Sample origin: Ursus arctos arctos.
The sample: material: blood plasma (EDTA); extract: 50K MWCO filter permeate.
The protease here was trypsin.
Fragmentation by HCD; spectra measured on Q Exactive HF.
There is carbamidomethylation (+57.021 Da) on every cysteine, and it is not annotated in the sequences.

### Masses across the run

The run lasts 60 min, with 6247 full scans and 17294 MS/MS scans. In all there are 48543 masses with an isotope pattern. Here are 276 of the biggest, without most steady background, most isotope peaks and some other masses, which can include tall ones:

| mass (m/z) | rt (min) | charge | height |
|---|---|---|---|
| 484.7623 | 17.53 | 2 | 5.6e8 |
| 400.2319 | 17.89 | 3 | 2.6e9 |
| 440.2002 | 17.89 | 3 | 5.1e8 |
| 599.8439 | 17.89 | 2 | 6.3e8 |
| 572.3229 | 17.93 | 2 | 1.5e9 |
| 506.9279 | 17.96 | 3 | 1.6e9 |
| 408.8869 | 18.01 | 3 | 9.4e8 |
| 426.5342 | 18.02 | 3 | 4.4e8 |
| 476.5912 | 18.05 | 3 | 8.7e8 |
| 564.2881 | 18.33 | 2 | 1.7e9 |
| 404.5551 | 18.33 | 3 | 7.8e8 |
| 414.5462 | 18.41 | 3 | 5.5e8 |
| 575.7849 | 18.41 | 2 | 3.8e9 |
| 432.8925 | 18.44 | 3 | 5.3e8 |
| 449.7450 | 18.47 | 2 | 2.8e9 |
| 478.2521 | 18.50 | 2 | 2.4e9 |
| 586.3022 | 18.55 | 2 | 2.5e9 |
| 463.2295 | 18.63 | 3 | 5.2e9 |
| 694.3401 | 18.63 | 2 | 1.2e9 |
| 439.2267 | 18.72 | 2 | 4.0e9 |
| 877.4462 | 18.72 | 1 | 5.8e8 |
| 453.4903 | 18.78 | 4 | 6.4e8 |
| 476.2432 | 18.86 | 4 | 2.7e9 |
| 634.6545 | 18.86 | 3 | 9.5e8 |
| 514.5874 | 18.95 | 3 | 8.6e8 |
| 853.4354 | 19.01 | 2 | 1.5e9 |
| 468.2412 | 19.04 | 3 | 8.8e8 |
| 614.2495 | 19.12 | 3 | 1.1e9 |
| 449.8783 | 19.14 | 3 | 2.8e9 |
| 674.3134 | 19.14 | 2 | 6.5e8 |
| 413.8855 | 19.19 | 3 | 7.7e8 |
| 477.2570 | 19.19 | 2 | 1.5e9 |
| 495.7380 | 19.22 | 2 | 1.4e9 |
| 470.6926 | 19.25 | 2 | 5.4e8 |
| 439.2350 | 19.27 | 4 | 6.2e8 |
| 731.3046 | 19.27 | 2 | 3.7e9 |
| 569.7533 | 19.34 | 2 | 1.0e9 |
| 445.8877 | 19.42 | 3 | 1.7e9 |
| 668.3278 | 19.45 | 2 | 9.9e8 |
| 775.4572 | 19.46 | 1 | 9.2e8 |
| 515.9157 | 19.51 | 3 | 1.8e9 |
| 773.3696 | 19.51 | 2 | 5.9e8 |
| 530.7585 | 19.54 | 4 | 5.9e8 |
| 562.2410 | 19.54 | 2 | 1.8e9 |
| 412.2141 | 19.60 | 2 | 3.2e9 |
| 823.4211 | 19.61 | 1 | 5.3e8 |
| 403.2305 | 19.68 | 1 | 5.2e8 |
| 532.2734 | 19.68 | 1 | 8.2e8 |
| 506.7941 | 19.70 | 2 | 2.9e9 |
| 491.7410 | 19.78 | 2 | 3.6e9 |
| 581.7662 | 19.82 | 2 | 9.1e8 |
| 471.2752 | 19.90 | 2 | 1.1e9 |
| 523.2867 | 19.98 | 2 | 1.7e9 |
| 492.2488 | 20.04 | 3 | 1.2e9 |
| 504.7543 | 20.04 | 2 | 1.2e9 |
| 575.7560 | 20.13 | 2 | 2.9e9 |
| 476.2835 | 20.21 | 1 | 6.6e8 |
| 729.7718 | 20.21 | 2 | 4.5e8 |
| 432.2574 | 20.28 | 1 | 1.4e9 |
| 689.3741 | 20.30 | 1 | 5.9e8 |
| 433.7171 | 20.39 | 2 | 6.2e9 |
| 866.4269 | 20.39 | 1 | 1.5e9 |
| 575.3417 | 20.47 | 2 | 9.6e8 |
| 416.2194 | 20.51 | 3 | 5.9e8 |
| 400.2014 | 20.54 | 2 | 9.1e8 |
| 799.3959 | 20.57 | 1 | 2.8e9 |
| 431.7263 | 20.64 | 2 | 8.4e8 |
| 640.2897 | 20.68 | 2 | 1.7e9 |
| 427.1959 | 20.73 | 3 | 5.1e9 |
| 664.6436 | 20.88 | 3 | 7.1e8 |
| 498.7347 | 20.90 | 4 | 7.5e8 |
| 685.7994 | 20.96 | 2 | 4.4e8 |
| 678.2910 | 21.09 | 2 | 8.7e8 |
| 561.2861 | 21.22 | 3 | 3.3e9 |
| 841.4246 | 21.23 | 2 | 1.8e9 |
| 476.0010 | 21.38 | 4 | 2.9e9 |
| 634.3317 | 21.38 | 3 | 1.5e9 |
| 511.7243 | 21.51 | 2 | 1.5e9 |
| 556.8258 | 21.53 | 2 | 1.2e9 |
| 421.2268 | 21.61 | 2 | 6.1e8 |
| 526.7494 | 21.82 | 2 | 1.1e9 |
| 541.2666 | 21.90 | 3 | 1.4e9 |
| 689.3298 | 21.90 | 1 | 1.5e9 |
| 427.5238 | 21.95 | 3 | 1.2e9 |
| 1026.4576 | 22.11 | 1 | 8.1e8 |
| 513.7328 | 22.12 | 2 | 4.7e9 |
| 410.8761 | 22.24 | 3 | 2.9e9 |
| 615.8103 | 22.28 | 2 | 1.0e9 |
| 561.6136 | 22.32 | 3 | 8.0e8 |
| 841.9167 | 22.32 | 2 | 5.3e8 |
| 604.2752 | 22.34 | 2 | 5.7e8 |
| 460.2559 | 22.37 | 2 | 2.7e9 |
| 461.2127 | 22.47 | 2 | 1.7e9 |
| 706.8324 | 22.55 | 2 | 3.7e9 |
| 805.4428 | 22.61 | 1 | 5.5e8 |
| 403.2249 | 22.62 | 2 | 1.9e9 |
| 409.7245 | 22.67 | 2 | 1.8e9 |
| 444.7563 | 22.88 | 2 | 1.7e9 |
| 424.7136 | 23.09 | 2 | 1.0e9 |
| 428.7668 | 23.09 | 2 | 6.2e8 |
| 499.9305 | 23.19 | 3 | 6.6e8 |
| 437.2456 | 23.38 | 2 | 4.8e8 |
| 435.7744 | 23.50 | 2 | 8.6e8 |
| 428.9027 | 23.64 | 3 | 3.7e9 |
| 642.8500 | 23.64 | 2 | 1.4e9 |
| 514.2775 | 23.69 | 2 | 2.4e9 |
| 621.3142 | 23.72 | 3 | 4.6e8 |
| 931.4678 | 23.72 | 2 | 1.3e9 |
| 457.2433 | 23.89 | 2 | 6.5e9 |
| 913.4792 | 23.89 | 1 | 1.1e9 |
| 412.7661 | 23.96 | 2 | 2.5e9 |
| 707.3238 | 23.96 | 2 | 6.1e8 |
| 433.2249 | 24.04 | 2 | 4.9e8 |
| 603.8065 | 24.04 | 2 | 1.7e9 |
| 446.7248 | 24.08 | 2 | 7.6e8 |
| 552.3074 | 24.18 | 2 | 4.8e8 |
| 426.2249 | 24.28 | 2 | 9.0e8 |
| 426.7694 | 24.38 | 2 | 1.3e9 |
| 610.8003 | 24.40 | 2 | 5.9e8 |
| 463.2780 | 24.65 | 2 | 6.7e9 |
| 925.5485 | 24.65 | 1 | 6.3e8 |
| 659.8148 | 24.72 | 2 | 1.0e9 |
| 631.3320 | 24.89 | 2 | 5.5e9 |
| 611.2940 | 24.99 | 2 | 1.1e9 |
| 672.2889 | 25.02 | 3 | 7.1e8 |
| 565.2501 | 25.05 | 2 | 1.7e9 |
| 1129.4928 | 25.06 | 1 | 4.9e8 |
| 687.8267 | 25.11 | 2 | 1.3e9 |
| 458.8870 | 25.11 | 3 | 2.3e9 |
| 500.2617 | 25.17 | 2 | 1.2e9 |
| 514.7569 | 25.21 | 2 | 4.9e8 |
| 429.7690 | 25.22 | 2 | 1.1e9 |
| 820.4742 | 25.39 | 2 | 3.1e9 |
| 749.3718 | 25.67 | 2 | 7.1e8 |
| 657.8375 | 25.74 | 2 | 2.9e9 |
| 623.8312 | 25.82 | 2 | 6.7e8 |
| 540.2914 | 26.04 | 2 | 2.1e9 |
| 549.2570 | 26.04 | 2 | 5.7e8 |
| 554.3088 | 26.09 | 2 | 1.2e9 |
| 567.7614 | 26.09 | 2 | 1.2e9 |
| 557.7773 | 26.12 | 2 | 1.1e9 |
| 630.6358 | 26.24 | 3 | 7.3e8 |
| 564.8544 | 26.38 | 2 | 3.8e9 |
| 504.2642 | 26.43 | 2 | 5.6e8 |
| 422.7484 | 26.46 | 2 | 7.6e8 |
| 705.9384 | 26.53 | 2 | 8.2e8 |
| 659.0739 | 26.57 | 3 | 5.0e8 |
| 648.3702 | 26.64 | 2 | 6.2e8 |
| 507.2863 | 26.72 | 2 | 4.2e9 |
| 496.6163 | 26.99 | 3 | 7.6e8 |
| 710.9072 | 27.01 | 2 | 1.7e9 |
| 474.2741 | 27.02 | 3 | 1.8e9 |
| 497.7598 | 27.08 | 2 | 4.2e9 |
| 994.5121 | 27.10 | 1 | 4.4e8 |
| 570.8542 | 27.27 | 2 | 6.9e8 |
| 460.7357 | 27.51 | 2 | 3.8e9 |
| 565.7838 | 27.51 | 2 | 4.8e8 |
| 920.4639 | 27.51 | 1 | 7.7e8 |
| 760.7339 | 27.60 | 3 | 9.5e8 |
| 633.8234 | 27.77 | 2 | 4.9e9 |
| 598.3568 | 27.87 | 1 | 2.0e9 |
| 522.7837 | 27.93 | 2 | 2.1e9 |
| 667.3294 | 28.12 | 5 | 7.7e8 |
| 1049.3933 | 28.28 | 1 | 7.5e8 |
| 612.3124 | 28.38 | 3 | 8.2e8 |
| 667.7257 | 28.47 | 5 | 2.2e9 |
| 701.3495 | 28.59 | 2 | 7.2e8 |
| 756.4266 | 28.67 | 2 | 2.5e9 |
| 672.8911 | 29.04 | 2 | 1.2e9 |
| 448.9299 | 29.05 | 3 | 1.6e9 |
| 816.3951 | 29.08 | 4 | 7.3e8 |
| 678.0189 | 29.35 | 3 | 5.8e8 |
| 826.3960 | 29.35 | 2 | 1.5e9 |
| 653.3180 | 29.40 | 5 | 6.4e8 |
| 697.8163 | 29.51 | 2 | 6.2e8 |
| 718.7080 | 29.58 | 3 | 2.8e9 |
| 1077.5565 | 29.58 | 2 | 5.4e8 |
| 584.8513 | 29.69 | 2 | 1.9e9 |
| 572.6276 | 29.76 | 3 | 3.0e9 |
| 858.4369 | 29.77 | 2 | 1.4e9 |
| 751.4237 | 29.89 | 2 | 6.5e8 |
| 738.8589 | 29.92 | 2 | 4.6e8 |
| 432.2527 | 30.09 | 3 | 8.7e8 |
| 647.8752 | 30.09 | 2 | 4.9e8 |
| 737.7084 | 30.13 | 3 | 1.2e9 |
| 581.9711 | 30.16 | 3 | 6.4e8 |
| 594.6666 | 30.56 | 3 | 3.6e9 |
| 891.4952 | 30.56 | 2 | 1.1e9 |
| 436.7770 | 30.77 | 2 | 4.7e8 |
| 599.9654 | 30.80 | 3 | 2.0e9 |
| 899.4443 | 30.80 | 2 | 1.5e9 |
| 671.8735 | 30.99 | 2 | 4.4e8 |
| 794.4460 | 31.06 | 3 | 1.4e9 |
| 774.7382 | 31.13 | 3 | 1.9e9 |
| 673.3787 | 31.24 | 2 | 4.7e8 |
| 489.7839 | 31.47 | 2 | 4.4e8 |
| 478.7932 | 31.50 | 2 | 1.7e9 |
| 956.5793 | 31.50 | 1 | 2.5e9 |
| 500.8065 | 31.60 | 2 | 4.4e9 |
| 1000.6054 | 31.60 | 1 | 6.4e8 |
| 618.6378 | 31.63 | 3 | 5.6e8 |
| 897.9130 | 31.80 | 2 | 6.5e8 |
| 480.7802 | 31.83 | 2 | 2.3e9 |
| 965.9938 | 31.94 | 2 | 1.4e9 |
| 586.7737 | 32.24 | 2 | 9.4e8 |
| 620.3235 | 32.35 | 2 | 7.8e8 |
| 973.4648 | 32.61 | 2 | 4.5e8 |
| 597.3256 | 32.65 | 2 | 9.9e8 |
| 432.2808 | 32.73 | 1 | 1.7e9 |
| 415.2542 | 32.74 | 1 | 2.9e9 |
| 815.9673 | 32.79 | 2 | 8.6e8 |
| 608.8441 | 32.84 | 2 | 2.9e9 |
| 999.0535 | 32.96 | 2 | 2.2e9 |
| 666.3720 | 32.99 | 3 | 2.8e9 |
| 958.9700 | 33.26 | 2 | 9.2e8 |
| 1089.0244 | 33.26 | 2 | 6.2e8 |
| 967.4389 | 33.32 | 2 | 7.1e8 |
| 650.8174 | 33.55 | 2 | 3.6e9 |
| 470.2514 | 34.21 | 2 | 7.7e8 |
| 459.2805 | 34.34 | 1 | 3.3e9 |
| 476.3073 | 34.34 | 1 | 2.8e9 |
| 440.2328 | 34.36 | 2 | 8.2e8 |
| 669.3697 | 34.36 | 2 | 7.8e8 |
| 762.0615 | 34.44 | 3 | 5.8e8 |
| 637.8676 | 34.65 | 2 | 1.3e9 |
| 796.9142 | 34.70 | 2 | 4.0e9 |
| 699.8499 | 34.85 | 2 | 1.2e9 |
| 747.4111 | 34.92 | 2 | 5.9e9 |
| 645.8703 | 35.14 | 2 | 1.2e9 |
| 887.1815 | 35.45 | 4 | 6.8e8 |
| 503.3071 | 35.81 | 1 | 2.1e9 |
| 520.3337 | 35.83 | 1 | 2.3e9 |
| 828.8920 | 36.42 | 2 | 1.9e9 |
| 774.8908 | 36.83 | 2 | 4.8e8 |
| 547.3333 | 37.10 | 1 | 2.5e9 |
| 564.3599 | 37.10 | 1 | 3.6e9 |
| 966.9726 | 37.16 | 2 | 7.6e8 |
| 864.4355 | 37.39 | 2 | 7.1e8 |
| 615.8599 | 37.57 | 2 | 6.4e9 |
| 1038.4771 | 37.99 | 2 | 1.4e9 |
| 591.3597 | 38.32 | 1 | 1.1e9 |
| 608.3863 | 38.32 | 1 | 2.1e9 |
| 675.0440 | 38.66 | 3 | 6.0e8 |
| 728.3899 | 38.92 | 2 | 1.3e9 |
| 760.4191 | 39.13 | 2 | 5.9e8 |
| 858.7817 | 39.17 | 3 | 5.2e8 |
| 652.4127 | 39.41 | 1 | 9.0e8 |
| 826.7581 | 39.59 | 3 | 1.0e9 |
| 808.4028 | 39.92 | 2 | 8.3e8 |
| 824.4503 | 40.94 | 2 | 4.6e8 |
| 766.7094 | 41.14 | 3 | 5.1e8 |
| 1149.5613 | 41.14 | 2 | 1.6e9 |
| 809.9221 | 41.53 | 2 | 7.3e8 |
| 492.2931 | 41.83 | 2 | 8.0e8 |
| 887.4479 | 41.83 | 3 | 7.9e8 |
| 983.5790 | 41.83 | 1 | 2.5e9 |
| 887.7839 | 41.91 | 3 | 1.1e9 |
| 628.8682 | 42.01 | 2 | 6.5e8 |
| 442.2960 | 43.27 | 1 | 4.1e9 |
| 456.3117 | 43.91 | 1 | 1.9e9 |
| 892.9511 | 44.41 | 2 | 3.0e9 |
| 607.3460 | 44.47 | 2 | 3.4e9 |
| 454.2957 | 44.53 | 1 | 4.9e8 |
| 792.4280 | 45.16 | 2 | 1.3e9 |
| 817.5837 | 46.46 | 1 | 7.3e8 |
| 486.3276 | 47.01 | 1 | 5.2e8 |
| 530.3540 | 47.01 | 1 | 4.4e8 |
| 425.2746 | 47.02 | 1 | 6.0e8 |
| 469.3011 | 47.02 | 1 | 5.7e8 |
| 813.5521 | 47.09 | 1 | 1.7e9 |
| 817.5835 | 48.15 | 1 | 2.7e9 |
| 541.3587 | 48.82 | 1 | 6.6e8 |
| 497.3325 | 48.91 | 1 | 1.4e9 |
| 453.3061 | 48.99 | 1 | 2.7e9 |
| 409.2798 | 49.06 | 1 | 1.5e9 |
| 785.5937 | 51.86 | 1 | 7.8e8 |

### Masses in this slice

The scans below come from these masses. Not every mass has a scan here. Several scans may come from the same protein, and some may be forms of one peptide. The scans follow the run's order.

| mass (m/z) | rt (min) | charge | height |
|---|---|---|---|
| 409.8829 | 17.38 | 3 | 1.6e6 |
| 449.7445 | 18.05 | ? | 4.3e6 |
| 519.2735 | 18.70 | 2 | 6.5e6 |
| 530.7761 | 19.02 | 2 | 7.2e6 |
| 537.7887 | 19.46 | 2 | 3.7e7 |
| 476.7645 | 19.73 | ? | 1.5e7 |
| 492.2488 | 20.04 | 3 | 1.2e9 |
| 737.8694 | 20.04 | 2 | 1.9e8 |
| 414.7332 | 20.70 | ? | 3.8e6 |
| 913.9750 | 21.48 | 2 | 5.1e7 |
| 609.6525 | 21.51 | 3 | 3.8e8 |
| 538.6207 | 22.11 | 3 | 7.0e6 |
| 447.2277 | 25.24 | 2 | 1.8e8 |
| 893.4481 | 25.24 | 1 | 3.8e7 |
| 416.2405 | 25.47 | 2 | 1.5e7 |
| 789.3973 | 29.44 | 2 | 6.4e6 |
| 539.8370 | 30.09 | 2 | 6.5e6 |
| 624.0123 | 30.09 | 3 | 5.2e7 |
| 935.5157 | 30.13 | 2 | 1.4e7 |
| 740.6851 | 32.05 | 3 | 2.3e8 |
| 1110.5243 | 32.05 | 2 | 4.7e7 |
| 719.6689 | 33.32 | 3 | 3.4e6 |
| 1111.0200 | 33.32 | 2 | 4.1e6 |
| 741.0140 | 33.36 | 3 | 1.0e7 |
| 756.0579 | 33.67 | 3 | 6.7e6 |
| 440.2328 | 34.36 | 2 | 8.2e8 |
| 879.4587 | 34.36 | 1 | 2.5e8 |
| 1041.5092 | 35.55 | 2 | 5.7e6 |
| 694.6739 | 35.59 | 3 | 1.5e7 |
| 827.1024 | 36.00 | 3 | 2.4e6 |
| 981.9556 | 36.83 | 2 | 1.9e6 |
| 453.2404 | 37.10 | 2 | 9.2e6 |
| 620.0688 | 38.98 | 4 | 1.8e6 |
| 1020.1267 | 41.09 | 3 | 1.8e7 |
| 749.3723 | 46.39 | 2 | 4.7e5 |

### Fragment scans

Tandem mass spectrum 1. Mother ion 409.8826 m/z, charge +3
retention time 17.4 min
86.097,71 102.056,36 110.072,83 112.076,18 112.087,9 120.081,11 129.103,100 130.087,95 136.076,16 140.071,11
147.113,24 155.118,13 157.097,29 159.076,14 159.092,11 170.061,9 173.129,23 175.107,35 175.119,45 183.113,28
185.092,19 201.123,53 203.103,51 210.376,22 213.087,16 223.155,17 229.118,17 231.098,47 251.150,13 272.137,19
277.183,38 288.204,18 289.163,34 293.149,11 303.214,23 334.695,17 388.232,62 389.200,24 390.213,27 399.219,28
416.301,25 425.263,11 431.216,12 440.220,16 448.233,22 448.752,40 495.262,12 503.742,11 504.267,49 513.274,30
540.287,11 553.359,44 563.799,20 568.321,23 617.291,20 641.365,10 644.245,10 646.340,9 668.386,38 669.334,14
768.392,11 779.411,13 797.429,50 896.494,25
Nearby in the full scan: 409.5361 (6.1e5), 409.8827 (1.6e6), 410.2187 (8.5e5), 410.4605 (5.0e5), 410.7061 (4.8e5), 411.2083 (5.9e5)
Peptide call: TTEVEDHIRK, 99%
Peak labels: 129.103: y1-H2O, 130.087: y1-NH3, 110.072: immonium H, 86.097: immonium L/I, 201.123: int EV-CO, 203.103: b2, 797.429: y6, 504.267: y8-H2O++, 231.098: int TE, 553.359: y4, 448.752: y7++, 668.386: y5, 277.183: y4++, 102.056: immonium E, 175.107: a2, 513.274: y8++, 399.219: y6++, 390.213: y6-H2O++, 896.494: y7, 416.301: y3, 147.113: y1, 303.214: y2, 563.799: y9++, 185.092: b2-H2O, 334.695: y5++, 223.155: int HI-CO, 229.118: int EV, 213.087: int TE-H2O, 251.150: int HI, 779.411: y6-H2O, 431.216: b4, 112.087: immonium R-NH3

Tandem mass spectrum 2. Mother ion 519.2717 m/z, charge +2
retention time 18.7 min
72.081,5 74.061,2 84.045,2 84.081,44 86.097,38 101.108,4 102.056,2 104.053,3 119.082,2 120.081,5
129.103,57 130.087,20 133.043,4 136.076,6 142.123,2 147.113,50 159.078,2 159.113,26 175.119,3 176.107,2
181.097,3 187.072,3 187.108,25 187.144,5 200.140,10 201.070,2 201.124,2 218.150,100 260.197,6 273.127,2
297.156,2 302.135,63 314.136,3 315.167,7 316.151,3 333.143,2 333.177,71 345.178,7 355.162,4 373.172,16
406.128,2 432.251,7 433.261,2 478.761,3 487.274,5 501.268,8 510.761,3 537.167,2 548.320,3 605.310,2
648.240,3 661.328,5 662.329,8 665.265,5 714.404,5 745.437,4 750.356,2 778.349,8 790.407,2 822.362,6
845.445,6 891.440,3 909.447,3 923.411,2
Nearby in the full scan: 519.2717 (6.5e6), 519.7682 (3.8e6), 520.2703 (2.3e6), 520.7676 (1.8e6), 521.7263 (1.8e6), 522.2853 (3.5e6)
Peptide call: KMM(+15.99)EEIIK, 75% or KM(+15.99)MEEIIK, 20%
Localization is not certain.
Peak labels (first sequence): 129.103: y1-H2O, 147.113: y1, 84.081: immonium K-NH3, 86.097: immonium L/I, 130.087: y1-NH3, 778.349: b6, 260.197: y2, 845.445: y7-CH4SO, 665.265: b5, 487.274: prec-CH4SO++, 714.404: y6-CH4SO, 101.108: a1, 104.053: immonium M, 909.447: y7, 510.761: prec-NH3++, 891.440: b7, 648.240: b5-NH3, 406.128: int M(+15.99)EE, 537.167: int MM(+15.99)EE, 750.356: a6, 102.056: immonium E, 84.045: immonium E-H2O

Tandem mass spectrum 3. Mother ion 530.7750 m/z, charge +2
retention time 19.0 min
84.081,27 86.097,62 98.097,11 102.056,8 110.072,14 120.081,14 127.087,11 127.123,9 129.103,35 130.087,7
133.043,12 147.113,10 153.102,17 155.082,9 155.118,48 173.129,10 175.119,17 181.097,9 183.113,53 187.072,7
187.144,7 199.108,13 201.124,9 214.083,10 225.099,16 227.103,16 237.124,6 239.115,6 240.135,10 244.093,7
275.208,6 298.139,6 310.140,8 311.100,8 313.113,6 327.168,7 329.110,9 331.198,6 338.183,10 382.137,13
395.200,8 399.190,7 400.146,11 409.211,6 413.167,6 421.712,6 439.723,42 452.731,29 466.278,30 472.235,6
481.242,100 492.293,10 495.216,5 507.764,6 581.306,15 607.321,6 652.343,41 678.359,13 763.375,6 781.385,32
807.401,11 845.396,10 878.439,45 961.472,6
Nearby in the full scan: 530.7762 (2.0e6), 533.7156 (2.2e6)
Peptide call: unknown

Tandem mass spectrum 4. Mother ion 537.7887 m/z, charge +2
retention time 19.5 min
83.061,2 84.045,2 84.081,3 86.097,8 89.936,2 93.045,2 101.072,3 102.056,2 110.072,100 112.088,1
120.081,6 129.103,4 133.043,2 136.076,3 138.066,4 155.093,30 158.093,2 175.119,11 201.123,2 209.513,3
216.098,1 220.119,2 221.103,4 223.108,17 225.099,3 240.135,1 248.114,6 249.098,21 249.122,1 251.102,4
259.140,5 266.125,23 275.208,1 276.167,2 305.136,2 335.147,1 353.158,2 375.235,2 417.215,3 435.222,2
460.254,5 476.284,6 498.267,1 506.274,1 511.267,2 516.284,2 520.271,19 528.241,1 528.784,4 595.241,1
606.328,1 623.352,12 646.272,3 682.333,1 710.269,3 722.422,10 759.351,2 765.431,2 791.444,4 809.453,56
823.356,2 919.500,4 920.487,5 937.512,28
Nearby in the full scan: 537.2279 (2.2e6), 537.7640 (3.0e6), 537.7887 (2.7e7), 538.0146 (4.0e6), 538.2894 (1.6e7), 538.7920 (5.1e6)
Peptide call: HQSVFTVTR, 99%
Peak labels: 110.072: immonium H, 809.453: y7, 937.512: y8, 266.125: b2, 249.098: b2-NH3, 623.352: y5, 175.119: y1, 722.422: y6, 248.114: b2-H2O, 120.081: immonium F, 476.284: y4, 920.487: y8-NH3, 460.254: y8-H2O++, 259.140: y2-NH3, 791.444: y7-H2O, 919.500: y8-H2O, 528.784: prec-H2O++, 101.072: immonium Q, 375.235: y3, 276.167: y2, 84.045: immonium Q-NH3, 353.158: b3, 158.093: y1-NH3, 435.222: int SVFT, 201.123: int TV, 335.147: b3-H2O, 606.328: y5-NH3, 249.122: int FT, 216.098: int QS, 682.333: b6-H2O, 112.088: immonium R-NH3

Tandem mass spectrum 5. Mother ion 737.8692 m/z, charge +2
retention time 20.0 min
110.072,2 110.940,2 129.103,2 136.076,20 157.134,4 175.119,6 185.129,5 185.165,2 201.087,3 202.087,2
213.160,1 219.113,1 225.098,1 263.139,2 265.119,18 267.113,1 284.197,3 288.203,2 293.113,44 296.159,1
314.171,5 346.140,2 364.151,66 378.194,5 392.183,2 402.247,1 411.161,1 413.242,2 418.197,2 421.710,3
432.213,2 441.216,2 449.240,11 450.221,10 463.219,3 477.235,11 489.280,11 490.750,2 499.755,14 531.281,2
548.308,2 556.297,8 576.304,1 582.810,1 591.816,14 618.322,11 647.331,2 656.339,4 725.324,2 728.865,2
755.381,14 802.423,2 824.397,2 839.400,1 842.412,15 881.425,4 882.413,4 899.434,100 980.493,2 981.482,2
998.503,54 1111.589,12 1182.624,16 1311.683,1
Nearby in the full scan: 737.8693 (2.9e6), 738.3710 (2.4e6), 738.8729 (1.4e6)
Peptide call: YEALVGSHESNIR, 99%
Peak labels: 899.434: y8, 364.151: b3, 998.503: y9, 293.113: b2, 136.076: immonium Y, 265.119: a2, 1182.624: y11, 842.412: y7, 499.755: y9++, 755.381: y6, 591.816: y11++, 1111.589: y10, 489.280: y4, 477.235: b4, 618.322: y5, 449.240: a4, 450.221: y8++, 556.297: y10++, 175.119: y1, 314.171: int EAL, 185.129: int AL, 378.194: y6++, 882.413: y8-NH3, 881.425: y8-H2O, 157.134: int AL-CO, 656.339: y12++, 201.087: int EA, 421.710: y7++, 284.197: int ALV, 981.482: y9-NH3, 185.165: int LV-CO, 413.242: int EALV, 548.308: a5, 980.493: y9-H2O, 824.397: y7-H2O, 110.072: immonium H, 728.865: prec-H2O++, 647.331: y12-H2O++, 346.140: b3-H2O, 490.750: y9-H2O++, 441.216: y8-H2O++, 288.203: y2, 576.304: b5, 402.247: y3, 411.161: int GSHE, 213.160: int LV, 582.810: y11-H2O++, 296.159: int EAL-H2O, 225.098: int SH, 839.400: b8-H2O

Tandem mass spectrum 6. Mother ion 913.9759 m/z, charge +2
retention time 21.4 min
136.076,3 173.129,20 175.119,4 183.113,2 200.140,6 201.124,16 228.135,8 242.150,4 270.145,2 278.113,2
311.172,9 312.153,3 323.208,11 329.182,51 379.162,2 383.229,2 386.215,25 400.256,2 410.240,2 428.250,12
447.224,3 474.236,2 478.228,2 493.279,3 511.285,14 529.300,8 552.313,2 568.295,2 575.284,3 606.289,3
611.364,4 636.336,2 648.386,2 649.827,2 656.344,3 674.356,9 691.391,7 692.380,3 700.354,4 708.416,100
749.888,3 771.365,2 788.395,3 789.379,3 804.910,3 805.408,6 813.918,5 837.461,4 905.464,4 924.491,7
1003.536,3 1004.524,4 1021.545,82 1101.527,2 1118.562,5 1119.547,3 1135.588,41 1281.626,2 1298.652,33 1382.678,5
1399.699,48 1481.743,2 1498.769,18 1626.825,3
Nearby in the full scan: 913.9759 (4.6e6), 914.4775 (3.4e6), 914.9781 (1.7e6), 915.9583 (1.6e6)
Peptide call: SIQVTYNPSEPPKPNR, 99%
Peak labels: 708.416: y6, 1021.545: y9, 329.182: b3, 1399.699: y12, 1135.588: y10, 1298.652: y11, 386.215: y3, 173.129: a2, 1498.769: y13, 201.124: b2, 428.250: b4, 323.208: int PPK, 674.356: b6-H2O, 311.172: b3-H2O, 529.300: b5, 228.135: int QV, 691.391: y6-NH3, 924.491: y8, 200.140: int QV-CO, 805.408: y14-NH3++, 1118.562: y10-NH3, 813.918: y14++, 1382.678: y12-NH3, 611.364: y5, 700.354: y12++, 837.461: y7, 1004.524: y9-NH3, 175.119: y1, 242.150: int IQ, 905.464: prec-NH3++, 1626.825: y14, 749.888: y13++, 804.910: y14-H2O++, 789.379: b7-NH3, 1003.536: y9-H2O, 312.153: b3-NH3, 788.395: b7-H2O, 136.076: immonium Y, 400.256: a4, 1281.626: y11-NH3, 183.113: b2-H2O, 379.162: int TYN, 1101.527: b10-H2O, 568.295: y10++, 1481.743: y13-NH3, 410.240: b4-H2O, 278.113: int YN, 649.827: y11++, 478.228: int VTYN, 636.336: int PSEPPK

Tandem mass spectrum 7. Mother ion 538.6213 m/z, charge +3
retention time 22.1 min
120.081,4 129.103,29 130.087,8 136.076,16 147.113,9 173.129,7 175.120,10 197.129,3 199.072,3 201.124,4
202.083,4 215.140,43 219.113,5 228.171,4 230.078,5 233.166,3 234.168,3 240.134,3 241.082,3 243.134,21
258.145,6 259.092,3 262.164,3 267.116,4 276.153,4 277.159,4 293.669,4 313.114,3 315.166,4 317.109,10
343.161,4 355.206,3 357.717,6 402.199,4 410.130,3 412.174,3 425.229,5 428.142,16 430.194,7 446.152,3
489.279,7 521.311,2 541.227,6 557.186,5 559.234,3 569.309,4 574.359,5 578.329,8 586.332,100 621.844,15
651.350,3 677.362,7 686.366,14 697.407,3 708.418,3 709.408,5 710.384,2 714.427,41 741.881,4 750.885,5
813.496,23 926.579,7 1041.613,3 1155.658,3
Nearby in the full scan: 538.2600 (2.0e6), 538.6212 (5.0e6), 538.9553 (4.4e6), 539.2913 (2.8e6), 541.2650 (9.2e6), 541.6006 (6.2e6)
Peptide call: IEELQRAQEQLEK, 90%
Peak labels: 215.140: a2, 129.103: y1-H2O, 243.134: b2, 621.844: y10++, 686.366: y11++, 147.113: y1, 130.087: y1-NH3, 677.362: y11-H2O++, 258.145: y2-H2O, 750.885: y12++, 276.153: y2, 741.881: y12-H2O++

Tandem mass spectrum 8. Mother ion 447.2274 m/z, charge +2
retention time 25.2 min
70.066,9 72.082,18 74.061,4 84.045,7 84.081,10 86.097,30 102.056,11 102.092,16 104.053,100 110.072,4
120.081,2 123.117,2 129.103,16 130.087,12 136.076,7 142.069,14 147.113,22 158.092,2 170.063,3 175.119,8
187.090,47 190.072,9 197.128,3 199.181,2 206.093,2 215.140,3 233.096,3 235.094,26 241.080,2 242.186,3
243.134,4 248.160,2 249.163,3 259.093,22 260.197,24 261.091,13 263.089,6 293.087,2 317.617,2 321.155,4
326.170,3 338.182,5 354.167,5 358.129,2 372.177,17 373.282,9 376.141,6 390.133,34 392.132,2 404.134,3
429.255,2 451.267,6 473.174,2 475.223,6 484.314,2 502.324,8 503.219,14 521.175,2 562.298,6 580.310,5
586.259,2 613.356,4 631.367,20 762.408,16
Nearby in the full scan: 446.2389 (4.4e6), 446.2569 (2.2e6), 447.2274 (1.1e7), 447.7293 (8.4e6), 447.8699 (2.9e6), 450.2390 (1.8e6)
Peptide call: MMEEIIK, 99%
Peak labels: 104.053: immonium M, 390.133: int MEE, 86.097: immonium L/I, 235.094: a2, 260.197: y2, 147.113: y1, 259.093: int EE, 631.367: y5, 372.177: int EEI, 129.103: y1-H2O, 762.408: y6, 503.219: int MEEI, 261.091: int ME, 130.087: y1-NH3, 102.056: immonium E, 84.081: immonium K-NH3, 373.282: y3, 502.324: y4, 84.045: immonium E-H2O, 263.089: b2, 354.167: int EEI-H2O, 243.134: int EI, 613.356: y5-H2O, 242.186: y2-H2O, 233.096: int ME-CO, 215.140: int EI-CO, 241.080: int EE-H2O, 521.175: b4, 392.132: b3, 484.314: y4-H2O

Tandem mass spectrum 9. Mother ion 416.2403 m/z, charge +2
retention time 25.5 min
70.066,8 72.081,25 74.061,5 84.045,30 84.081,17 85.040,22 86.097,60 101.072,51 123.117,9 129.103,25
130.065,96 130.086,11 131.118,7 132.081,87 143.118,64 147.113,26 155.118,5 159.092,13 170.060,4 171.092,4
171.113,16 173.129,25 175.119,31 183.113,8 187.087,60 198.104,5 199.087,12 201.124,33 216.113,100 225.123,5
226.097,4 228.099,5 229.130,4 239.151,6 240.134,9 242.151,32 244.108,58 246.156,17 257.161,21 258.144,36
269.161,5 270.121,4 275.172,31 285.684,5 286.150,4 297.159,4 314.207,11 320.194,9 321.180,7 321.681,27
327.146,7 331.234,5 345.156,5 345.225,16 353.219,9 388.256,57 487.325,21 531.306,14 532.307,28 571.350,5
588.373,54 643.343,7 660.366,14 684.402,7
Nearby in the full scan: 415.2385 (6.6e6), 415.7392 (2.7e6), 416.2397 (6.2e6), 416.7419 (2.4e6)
Peptide call: GWTVLQK, 99%
Peak labels: 216.113: a2, 86.097: immonium L/I, 244.108: b2, 388.256: y3, 588.373: y5, 101.072: immonium Q, 258.144: y2-NH3, 275.172: y2, 84.045: immonium Q-NH3, 147.113: y1, 129.103: y1-H2O, 72.081: immonium V, 487.325: y4, 257.161: y2-H2O, 84.081: immonium K-NH3, 159.092: immonium W, 314.207: int TVL, 130.086: y1-NH3, 327.146: b3-H2O, 285.684: y5-H2O++, 571.350: y5-NH3, 345.156: b3, 74.061: immonium T, 226.097: b2-H2O

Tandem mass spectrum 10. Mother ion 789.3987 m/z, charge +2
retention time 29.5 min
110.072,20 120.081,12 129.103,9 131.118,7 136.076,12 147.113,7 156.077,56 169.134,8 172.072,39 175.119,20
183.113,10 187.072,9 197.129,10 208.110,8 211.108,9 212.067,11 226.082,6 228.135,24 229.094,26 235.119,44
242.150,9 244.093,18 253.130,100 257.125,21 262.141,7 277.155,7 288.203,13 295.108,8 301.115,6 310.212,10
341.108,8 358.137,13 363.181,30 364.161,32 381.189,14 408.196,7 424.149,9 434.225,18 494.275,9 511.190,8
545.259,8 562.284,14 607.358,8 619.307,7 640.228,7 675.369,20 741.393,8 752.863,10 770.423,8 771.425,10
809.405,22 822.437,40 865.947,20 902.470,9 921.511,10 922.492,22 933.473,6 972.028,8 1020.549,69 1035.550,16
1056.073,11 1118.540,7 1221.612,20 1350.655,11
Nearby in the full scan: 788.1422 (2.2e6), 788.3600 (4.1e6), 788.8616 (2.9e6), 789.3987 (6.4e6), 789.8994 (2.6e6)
Peptide call: LNEGENVFLQATDK, 99%
Peak labels: 822.437: y7, 228.135: b2, 1221.612: y11, 675.369: y6, 434.225: y4, 1035.550: y9, 562.284: y5, 120.081: immonium F, 1350.655: y12, 921.511: y8, 211.108: b2-NH3, 129.103: y1-H2O, 545.259: y5-NH3, 147.113: y1, 262.141: y2, 301.115: int NEG

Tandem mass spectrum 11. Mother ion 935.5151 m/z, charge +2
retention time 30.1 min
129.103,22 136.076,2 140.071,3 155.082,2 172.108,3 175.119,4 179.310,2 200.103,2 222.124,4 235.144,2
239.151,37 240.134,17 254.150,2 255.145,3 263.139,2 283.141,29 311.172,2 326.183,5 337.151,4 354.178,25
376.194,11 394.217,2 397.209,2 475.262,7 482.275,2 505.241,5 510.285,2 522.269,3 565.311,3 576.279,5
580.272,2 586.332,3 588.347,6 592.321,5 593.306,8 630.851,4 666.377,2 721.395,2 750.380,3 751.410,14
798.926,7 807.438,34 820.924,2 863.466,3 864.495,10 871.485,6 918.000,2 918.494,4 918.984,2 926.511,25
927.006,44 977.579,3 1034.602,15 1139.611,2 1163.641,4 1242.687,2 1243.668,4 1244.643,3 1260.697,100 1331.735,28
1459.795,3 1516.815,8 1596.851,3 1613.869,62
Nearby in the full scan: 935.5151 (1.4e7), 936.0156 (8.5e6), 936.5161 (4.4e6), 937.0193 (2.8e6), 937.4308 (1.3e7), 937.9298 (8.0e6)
Peptide call: QKPGQAPEGLIYLVSNR, 99%
Peak labels: 1260.697: y11, 1613.869: y15, 927.006: prec-NH3++, 239.151: b2-H2O, 807.438: y15++, 283.141: int PGQ, 1331.735: y12, 926.511: prec-H2O++, 354.178: int PGQA, 240.134: b2-NH3, 1034.602: y9, 751.410: y6, 376.194: y3, 864.495: y7, 1516.815: y14, 593.306: b6-NH3, 475.262: y4, 798.926: y15-NH3++, 871.485: y16++, 588.347: y5, 592.321: b6-H2O, 1163.641: y10, 630.851: y11++, 1243.668: y11-NH3, 175.119: y1, 1459.795: y13, 977.579: y8, 1596.851: y15-NH3, 522.269: b5-NH3, 172.108: int QA-CO, 397.209: int PEGL, 580.272: int PGQAPE, 1242.687: y11-H2O, 666.377: y12++, 721.395: y13-H2O++, 200.103: int QA, 136.076: immonium Y, 155.082: int PG

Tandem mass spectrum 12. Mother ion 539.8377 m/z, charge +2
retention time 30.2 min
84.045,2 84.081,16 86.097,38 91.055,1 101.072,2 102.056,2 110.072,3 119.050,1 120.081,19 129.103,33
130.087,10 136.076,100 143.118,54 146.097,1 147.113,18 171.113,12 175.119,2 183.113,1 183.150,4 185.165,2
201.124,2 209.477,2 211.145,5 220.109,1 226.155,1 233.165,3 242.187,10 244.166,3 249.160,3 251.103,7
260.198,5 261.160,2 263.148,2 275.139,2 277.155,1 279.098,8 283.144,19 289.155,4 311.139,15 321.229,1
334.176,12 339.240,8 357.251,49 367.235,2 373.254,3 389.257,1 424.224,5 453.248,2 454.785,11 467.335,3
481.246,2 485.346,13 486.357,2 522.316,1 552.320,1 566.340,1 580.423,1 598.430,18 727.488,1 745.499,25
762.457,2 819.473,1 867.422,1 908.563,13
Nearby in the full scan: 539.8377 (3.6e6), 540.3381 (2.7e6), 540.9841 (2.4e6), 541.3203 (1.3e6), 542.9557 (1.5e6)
Peptide call: GLYFLKPLK, 99%
Peak labels: 136.076: immonium Y, 143.118: a2, 357.251: y3, 86.097: immonium L/I, 129.103: y1-H2O, 745.499: y6, 283.144: int YF-CO, 120.081: immonium F, 598.430: y5, 147.113: y1, 84.081: immonium K-NH3, 311.139: int YF, 908.563: y7, 485.346: y4, 171.113: b2, 334.176: b3, 454.785: y7++, 242.187: y2-H2O, 130.087: y1-NH3, 339.240: y3-H2O, 211.145: int PL, 260.198: y2, 424.224: int LYF, 183.150: int PL-CO, 249.160: int LY-CO, 373.254: y6++, 467.335: y4-H2O, 233.165: int FL-CO, 481.246: b4, 261.160: int FL, 453.248: a4, 226.155: int KP, 389.257: int FLK, 552.320: int YFLK, 277.155: int LY, 819.473: b7

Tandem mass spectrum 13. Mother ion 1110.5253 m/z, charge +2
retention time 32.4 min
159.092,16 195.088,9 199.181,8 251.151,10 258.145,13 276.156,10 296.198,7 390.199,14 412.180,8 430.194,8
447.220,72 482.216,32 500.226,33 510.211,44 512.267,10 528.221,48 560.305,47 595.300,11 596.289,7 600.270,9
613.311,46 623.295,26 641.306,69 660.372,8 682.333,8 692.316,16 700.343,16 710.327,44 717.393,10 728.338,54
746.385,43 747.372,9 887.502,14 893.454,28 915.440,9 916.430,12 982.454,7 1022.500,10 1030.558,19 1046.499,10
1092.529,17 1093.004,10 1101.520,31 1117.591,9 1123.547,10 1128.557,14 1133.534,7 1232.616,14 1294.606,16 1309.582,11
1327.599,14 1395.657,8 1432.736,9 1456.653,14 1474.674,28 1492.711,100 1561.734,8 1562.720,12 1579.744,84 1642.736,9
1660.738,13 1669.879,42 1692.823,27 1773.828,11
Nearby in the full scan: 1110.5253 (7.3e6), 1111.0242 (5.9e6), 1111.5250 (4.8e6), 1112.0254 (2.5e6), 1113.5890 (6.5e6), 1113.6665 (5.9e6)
Peptide call: EGFGHLSPTGNTEFWLGNEK, 99%
Peak labels: 1492.711: y13, 1579.744: y14, 447.220: y4, 641.306: b6, 728.338: b7, 528.221: b5, 560.305: y5, 613.311: a6, 710.327: b7-H2O, 510.211: b5-H2O, 746.385: y6, 500.226: a5, 1101.520: prec-H2O++, 1474.674: b14, 893.454: y7, 1692.823: y15, 623.295: b6-H2O, 159.092: immonium W, 1294.606: y11, 700.343: a7, 1456.653: b14-H2O, 1327.599: b13, 390.199: y3, 258.145: y2-H2O, 1660.738: b15, 1562.720: y14-NH3, 1309.582: b13-H2O, 1773.828: b16, 276.156: y2, 1123.547: y9, 1022.500: y8, 251.151: int HL, 915.440: y16++, 1642.736: b15-H2O, 195.088: int GH, 1395.657: y12, 430.194: y4-NH3, 1561.734: y14-H2O

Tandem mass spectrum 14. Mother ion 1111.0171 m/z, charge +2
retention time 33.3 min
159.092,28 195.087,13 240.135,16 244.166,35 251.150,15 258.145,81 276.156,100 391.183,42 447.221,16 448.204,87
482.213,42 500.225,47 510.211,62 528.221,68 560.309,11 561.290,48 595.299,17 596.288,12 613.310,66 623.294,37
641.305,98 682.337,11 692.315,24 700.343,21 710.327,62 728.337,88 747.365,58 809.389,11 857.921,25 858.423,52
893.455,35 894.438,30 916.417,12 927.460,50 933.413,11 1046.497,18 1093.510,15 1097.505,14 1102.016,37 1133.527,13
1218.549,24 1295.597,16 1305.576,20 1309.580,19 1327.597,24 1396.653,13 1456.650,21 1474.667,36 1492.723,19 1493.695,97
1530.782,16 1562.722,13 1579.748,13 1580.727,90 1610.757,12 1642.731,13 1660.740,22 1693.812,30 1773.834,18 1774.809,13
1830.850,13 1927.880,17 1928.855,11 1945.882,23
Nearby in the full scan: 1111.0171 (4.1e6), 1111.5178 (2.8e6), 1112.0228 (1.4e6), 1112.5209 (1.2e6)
Relative to scan 13, the neutral mass is about 0.98 Da heavier. Recurring here: that scan's b5, b6, b7, b13, b14, b15, b16 and y2. Shifted by that mass: scan 13's y3 to 391.183, y4 to 448.204, y5 to 561.290, y6 to 747.365, y7 to 894.438.
Peptide call: EGFGHLSPTGNTEFWLGN(+0.98)EK, 99%
Peak labels: 276.156: y2, 641.305: b6, 1493.695: y13, 1580.727: y14, 728.337: b7, 448.204: y4, 258.145: y2-H2O, 528.221: b5, 613.310: a6, 510.211: b5-H2O, 710.327: b7-H2O, 747.365: y6, 561.290: y5, 500.225: a5, 391.183: y3, 623.294: b6-H2O, 1102.016: prec-H2O++, 1474.667: b14, 1693.812: y15, 894.438: y7, 159.092: immonium W, 1327.597: b13, 1945.882: b18, 1660.740: b15, 700.343: a7, 1456.650: b14-H2O, 1309.580: b13-H2O, 1773.834: b16, 1046.497: y19++, 1927.880: b18-H2O, 1295.597: y11, 251.150: int HL, 1097.505: b11, 1830.850: b17, 1396.653: y12, 1562.722: y14-H2O, 195.087: int GH, 1642.731: b15-H2O, 1928.855: b18-NH3

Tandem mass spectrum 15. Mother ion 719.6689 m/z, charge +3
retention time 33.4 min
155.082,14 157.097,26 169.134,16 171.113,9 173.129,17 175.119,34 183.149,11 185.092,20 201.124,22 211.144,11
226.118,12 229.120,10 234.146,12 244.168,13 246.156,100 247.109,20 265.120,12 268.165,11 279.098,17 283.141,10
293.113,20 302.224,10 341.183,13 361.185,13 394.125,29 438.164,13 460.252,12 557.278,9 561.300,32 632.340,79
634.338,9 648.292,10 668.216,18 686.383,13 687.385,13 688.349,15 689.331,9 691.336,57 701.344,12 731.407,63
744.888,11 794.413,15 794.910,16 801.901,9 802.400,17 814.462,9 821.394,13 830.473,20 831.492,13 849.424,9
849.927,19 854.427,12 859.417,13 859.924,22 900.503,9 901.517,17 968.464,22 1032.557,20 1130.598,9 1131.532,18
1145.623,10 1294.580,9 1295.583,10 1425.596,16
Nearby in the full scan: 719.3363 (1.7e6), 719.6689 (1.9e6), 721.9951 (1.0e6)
Peptide call: FTCSVPGIYYFTYHASSR selected as M+1, 85%
Peak labels: 175.119: y1, 968.464: y8, 1131.532: y9, 821.394: y7, 1295.583: y10 isotope, 1294.580: y10, 557.278: y5

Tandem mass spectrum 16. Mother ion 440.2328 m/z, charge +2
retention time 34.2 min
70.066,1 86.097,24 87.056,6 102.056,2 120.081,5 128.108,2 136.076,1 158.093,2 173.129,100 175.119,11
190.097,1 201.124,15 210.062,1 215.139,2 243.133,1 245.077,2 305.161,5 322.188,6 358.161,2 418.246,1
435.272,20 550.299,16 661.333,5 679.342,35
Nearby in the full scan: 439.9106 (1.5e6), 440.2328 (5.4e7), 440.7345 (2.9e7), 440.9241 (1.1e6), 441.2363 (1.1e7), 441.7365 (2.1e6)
Peptide call: SLEDLFR, 99%
Peak labels: 173.129: a2, 679.342: y5, 86.097: immonium L/I, 435.272: y3, 550.299: y4, 201.124: b2, 175.119: y1, 322.188: y2, 661.333: y5-H2O, 305.161: y2-NH3, 120.081: immonium F, 245.077: int ED, 102.056: immonium E, 358.161: int LED, 158.093: y1-NH3, 215.139: int LE-CO, 418.246: y3-NH3, 243.133: int LE

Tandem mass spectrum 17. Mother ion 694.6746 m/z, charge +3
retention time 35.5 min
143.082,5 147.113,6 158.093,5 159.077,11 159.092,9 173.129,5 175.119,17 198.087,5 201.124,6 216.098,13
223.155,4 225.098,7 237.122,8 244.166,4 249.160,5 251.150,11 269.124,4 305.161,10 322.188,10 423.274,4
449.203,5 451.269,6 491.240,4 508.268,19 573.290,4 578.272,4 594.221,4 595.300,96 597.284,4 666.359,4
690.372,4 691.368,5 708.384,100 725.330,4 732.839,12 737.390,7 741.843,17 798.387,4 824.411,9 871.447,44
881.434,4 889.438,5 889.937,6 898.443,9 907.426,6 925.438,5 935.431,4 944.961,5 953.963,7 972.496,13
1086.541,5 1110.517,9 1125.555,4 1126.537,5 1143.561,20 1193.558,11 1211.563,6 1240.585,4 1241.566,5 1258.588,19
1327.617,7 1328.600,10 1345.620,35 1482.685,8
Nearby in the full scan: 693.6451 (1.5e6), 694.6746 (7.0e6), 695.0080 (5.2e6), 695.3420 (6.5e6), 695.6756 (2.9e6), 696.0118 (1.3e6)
Peptide call: ASQSLLHSN(+0.98)GNTYLSWFR, 99%
Peak labels: 708.384: y5, 595.300: y4, 871.447: y6, 1345.620: y11, 1143.561: y9, 1258.588: y10, 508.268: y3, 175.119: y1, 741.843: y12++, 972.496: y7, 216.098: int SQ, 732.839: y12-H2O++, 251.150: int LH, 1193.558: b12-H2O, 159.077: b2, 322.188: y2, 305.161: y2-NH3, 1328.600: y11-NH3, 898.443: y15++, 1110.517: b11, 159.092: immonium W, 1482.685: y12, 1327.617: y11-H2O, 953.963: y16-NH3++, 225.098: int HS, 737.390: b7, 201.124: int SL, 889.937: y15-NH3++, 1211.563: b12, 451.269: int SLLH, 198.087: int SQ-H2O, 173.129: int SL-CO, 158.093: y1-NH3, 889.438: y15-H2O++, 1126.537: y9-NH3, 1086.541: y8, 1241.566: y10-NH3, 269.124: b3-H2O, 578.272: y4-NH3, 690.372: y5-H2O, 597.284: b12-H2O++, 491.240: y3-NH3, 1125.555: y9-H2O, 1240.585: y10-H2O, 798.387: y13++, 223.155: int LH-CO

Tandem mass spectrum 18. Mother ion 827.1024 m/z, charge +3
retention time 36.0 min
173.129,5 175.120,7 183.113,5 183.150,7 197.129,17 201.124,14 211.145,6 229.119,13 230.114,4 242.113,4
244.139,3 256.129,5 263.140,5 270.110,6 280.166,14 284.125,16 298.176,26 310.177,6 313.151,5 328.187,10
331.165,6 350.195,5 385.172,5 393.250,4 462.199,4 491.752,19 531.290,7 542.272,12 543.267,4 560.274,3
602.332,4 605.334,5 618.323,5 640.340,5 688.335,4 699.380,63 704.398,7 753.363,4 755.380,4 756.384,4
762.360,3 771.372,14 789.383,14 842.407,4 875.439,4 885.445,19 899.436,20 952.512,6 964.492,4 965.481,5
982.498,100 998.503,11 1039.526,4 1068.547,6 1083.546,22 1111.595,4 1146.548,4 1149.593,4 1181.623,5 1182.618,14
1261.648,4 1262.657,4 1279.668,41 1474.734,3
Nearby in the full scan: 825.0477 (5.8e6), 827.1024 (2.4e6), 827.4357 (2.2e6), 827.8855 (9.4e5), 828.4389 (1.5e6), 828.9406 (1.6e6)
Peptide call: KMMEEIIKYEALVGSHESNIR selected as M+2, 90%
Peak labels: 899.436: y8, 1182.618: y11, 998.503: y9, 175.120: y1, 618.323: y5, 1111.595: y10, 875.439: b7, 756.384: y6 isotope, 755.380: y6, 842.407: y7, 762.360: b6, 1474.734: y13

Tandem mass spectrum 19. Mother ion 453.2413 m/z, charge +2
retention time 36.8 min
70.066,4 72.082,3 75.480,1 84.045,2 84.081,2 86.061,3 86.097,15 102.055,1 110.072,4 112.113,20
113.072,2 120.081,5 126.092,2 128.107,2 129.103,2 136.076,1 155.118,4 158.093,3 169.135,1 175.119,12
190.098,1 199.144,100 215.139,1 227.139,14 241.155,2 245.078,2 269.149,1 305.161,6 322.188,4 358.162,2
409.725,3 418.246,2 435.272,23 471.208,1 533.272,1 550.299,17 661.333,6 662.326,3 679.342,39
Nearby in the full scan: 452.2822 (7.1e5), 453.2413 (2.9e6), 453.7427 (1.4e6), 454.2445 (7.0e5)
Against scan 16, the neutral mass is about 26.02 Da heavier. Recurring here: scan 16's y1, y2, y3, y4 and y5. Shifted by that mass: that scan's b2 to 227.139.
Peptide call: (+26.02)-SLEDLFR, 70%
Peak labels: 199.144: a2, 679.342: y5, 435.272: y3, 550.299: y4, 86.097: immonium L/I, 227.139: b2, 175.119: y1, 661.333: y5-H2O, 305.161: y2-NH3, 120.081: immonium F, 322.188: y2, 86.061: a1, 158.093: y1-NH3, 358.162: int LED, 245.078: int ED, 84.045: immonium E-H2O, 418.246: y3-NH3, 102.055: immonium E, 533.272: y4-NH3, 471.208: b4

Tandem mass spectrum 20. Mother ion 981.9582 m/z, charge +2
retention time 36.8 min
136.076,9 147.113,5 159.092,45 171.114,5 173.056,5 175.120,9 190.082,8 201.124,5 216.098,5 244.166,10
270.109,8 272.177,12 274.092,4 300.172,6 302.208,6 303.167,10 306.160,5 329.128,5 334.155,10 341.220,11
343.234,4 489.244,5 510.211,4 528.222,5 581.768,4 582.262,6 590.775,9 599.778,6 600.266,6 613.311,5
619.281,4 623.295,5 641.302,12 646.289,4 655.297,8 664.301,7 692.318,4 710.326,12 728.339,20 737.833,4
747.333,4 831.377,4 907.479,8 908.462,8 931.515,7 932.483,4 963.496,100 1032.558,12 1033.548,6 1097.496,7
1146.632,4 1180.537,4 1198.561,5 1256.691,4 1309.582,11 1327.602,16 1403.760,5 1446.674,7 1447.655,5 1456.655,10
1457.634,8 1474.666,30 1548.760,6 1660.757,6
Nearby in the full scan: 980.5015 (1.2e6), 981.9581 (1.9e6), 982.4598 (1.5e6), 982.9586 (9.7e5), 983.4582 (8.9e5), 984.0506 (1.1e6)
Relative to scan 13, the neutral mass is about 257.13 Da lighter. Recurring here: that scan's b5, b6, b7, b13, b14 and b15. Moved by the same mass: that scan's y4 to 190.082 (y2 here), y5 to 303.167 (y3 here), y6 to 489.244 (y4 here).
Peptide call: EGFGHLSPTGNTEFWLGN, 99%
Peak labels: 159.092: immonium W, 1474.666: b14, 728.339: b7, 1327.602: b13, 710.326: b7-H2O, 641.302: b6, 272.177: int WL-CO, 1309.582: b13-H2O, 303.167: y3, 1456.655: b14-H2O, 334.155: int FW, 590.775: b12-H2O++, 655.297: b13-H2O++, 190.082: y2, 1457.634: b14-NH3, 1446.674: a14, 664.301: b13++, 1097.496: b11, 599.778: b12++, 300.172: int WL, 600.266: int PTGNTE, 1660.757: b15, 613.311: a6, 171.114: int LG, 306.160: int FW-CO, 1198.561: b12, 201.124: int LS, 623.295: b6-H2O, 489.244: y4, 216.098: int NT, 528.222: b5, 173.056: y2-NH3, 510.211: b5-H2O, 619.281: y5-NH3, 737.833: b14++, 1180.537: b12-H2O

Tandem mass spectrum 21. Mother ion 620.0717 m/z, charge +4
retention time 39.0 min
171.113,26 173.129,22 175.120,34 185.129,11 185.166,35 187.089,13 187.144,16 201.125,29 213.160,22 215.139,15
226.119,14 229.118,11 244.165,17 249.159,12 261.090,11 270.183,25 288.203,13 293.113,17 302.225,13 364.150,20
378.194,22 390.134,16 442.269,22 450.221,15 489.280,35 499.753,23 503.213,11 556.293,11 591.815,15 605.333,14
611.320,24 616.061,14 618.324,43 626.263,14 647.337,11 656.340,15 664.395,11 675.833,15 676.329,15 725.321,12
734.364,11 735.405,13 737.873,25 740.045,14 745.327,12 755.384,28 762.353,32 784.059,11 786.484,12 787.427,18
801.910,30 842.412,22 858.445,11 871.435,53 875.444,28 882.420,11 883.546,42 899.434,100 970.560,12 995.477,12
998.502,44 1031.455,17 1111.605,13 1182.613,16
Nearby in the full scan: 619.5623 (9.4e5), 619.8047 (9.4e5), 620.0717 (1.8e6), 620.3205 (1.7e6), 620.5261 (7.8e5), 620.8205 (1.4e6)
Relative to scan 5, the neutral mass is about 1002.53 Da heavier. Recurring here: that scan's y8++, y9, y9++, y10, y10++, y11, y11++ and y12++.
Peptide call: KMMEEIIKYEALVGSHESNIR, 99%
Peak labels: 899.434: y8, 998.502: y9, 618.324: y5, 489.280: y4, 185.166: int LV-CO, 175.120: y1, 762.353: b6, 801.910: y14++, 875.444: b7, 755.384: y6, 737.873: y13++, 270.183: int LVG, 499.753: y9++, 378.194: y6++, 213.160: int LV, 842.412: y7, 364.150: int YEA, 293.113: int YE, 1182.613: y11, 390.134: int MEE, 656.340: y12++, 450.221: y8++, 591.815: y11++, 740.045: y19+++, 288.203: y2, 1111.605: y10, 187.089: b3-H2O++, 745.327: b6-NH3, 882.420: y8-NH3, 185.129: int AL, 261.090: int ME, 858.445: y15++, 556.293: y10++, 647.337: y12-H2O++

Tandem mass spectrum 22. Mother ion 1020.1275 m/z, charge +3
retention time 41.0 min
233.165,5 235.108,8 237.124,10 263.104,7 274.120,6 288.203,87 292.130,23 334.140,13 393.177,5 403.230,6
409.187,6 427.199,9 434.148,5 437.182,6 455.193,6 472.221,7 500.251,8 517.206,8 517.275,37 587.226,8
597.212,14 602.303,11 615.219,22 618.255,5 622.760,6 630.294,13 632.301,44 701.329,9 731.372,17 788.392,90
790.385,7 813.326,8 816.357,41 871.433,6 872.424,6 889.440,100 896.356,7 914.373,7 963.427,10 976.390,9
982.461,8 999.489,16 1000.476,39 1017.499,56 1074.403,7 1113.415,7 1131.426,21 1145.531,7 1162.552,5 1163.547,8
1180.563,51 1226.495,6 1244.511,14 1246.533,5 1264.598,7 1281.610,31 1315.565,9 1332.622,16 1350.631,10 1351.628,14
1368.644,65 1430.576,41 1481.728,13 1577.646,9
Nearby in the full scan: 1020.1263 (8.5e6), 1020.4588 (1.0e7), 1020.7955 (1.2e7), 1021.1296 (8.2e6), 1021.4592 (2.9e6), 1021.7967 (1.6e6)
Peptide call: FGSYCPTTCGIADFLSTYQTGVDNDLR, 99%
Peak labels: 889.440: y8, 788.392: y7, 288.203: y2, 1368.644: y12, 1017.499: y9, 1180.563: y10, 632.301: y5, 1430.576: b13, 1000.476: y9-NH3, 517.275: y4, 1281.610: y11, 292.130: b3, 615.219: b5, 1131.426: b10, 731.372: y6, 999.489: y9-H2O, 1244.511: b11, 1351.628: y12-NH3, 597.212: b5-H2O, 630.294: int PTTCGI, 334.140: int ADF, 1481.728: y13, 1350.631: y12-H2O, 427.199: a4, 1577.646: b14, 587.226: a5, 235.108: int DF-CO, 500.251: y4-NH3, 517.206: int PTTCG, 813.326: b7, 914.373: b8, 896.356: b8-H2O, 263.104: int DF, 1113.415: b10-H2O, 1074.403: b9, 437.182: b4-H2O, 455.193: b4, 403.230: y3, 1226.495: b11-H2O, 871.433: y8-H2O, 274.120: b3-H2O, 393.177: int TYQ, 1162.552: y10-H2O

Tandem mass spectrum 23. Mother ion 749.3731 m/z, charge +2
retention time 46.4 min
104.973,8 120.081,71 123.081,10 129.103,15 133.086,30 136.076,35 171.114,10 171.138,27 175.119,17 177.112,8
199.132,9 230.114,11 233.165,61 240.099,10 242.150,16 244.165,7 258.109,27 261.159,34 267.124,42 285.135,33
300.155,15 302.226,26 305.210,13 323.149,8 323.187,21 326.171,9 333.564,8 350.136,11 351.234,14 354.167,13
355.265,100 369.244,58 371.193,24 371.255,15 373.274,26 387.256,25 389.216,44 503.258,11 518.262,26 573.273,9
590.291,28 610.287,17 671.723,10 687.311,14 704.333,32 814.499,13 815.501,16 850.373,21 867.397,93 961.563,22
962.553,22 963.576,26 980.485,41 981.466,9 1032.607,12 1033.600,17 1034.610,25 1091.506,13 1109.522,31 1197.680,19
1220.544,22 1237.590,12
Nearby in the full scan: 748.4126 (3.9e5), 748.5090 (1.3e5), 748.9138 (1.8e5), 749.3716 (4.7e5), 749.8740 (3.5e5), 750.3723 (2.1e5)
Peptide call: FLQEIYNSNNQK, 99%
Peak labels: 867.397: y7, 120.081: immonium F, 233.165: a2, 389.216: b3, 980.485: y8, 136.076: immonium Y, 261.159: b2, 704.333: y6, 1109.522: b9, 590.291: y5, 258.109: int QE, 518.262: b4, 371.193: int LQE, 1220.544: y10-NH3, 850.373: y7-NH3, 610.287: y10-H2O++, 242.150: int LQ, 129.103: y1-H2O, 687.311: y6-NH3, 1091.506: b9-H2O, 1237.590: y10, 230.114: int QE-CO, 503.258: y4, 240.099: int QE-H2O, 573.273: y5-NH3

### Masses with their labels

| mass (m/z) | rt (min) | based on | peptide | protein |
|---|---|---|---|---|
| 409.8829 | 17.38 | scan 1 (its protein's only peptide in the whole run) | TTEVEDHIRK | Complement C3-like (A0A452VMC9) (rests on one peptide) |
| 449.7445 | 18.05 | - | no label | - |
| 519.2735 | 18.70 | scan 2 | KMM(+15.99)EEIIK (site uncertain) | FGG |
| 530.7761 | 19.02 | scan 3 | no label | - |
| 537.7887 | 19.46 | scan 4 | HQSVFTVTR | Uncharacterized protein LOC103666572 (A0A384CEH5) |
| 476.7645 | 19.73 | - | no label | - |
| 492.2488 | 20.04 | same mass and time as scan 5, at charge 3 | YEALVGSHESNIR | FGG |
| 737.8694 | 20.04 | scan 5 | YEALVGSHESNIR | FGG |
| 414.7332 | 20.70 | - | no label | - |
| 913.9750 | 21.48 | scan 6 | SIQVTYNPSEPPKPNR | FGG |
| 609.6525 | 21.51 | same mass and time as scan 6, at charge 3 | SIQVTYNPSEPPKPNR | FGG |
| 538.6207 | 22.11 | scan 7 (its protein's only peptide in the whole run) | IEELQRAQEQLEK | DYDC1 (rests on one peptide) |
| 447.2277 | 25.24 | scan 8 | MMEEIIK | FGG |
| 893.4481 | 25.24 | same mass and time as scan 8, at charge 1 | MMEEIIK | FGG |
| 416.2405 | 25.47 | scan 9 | GWTVLQK | FGG |
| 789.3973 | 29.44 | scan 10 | LNEGENVFLQATDK | Uncharacterized protein LOC103666572 (A0A384CEH5) |
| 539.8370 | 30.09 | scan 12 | GLYFLKPLK | FGG |
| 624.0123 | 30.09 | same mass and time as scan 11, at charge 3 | QKPGQAPEGLIYLVSNR | Ig-like domain-containing protein (A0A452TSE4) |
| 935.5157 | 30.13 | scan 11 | QKPGQAPEGLIYLVSNR | Ig-like domain-containing protein (A0A452TSE4) |
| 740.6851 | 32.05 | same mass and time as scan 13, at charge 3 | EGFGHLSPTGNTEFWLGNEK | FGG |
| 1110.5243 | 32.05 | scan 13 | EGFGHLSPTGNTEFWLGNEK | FGG |
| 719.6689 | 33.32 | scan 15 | FTCSVPGIYYFTYHASSR selected as M+1 | Uncharacterized protein LOC103666572 (A0A384CEH5) |
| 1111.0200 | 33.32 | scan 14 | EGFGHLSPTGNTEFWLGN(+0.98)EK | FGG |
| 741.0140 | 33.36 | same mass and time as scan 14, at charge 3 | EGFGHLSPTGNTEFWLGN(+0.98)EK | FGG |
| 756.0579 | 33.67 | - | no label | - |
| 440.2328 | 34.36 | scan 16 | SLEDLFR | FGG |
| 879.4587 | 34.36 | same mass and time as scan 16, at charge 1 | SLEDLFR | FGG |
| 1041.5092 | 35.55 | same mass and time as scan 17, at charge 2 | ASQSLLHSN(+0.98)GNTYLSWFR | Ig-like domain-containing protein (A0A452TSE4) |
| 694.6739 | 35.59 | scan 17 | ASQSLLHSN(+0.98)GNTYLSWFR | Ig-like domain-containing protein (A0A452TSE4) |
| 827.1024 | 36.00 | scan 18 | KMMEEIIKYEALVGSHESNIR selected as M+2 | FGG |
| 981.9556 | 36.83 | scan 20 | EGFGHLSPTGNTEFWLGN | FGG |
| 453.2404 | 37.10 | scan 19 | (+26.02)-SLEDLFR (uncertain) | FGG, if the peptide is right |
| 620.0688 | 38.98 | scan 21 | KMMEEIIKYEALVGSHESNIR | FGG |
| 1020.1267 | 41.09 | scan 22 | FGSYCPTTCGIADFLSTYQTGVDNDLR | FGG |
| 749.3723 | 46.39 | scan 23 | FLQEIYNSNNQK | FGG |

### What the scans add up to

- Scans 2, 5, 6, 8, 9, 12, 13, 14, 16, 18, 20, 21, 22 and 23: 12 peptides of Fibrinogen gamma chain (FGG, A0A452RFM3, Ursus americanus). These scans cover residues 41-74, 89-104, 114-146, 191-199, 216-222 and 239-258 of its 437 residues. Scan 19 may belong here too.
- Scans 4, 10 and 15: 3 peptides of Uncharacterized protein LOC103666572 (LOC103666572, A0A384CEH5, Ursus maritimus). These scans cover residues 413-421, 699-716 and 755-768 of its 792 residues.
- Scans 11 and 17: 2 peptides of Ig-like domain-containing protein (A0A452TSE4, Ursus maritimus). These scans cover residues 45-79 of its 151 residues.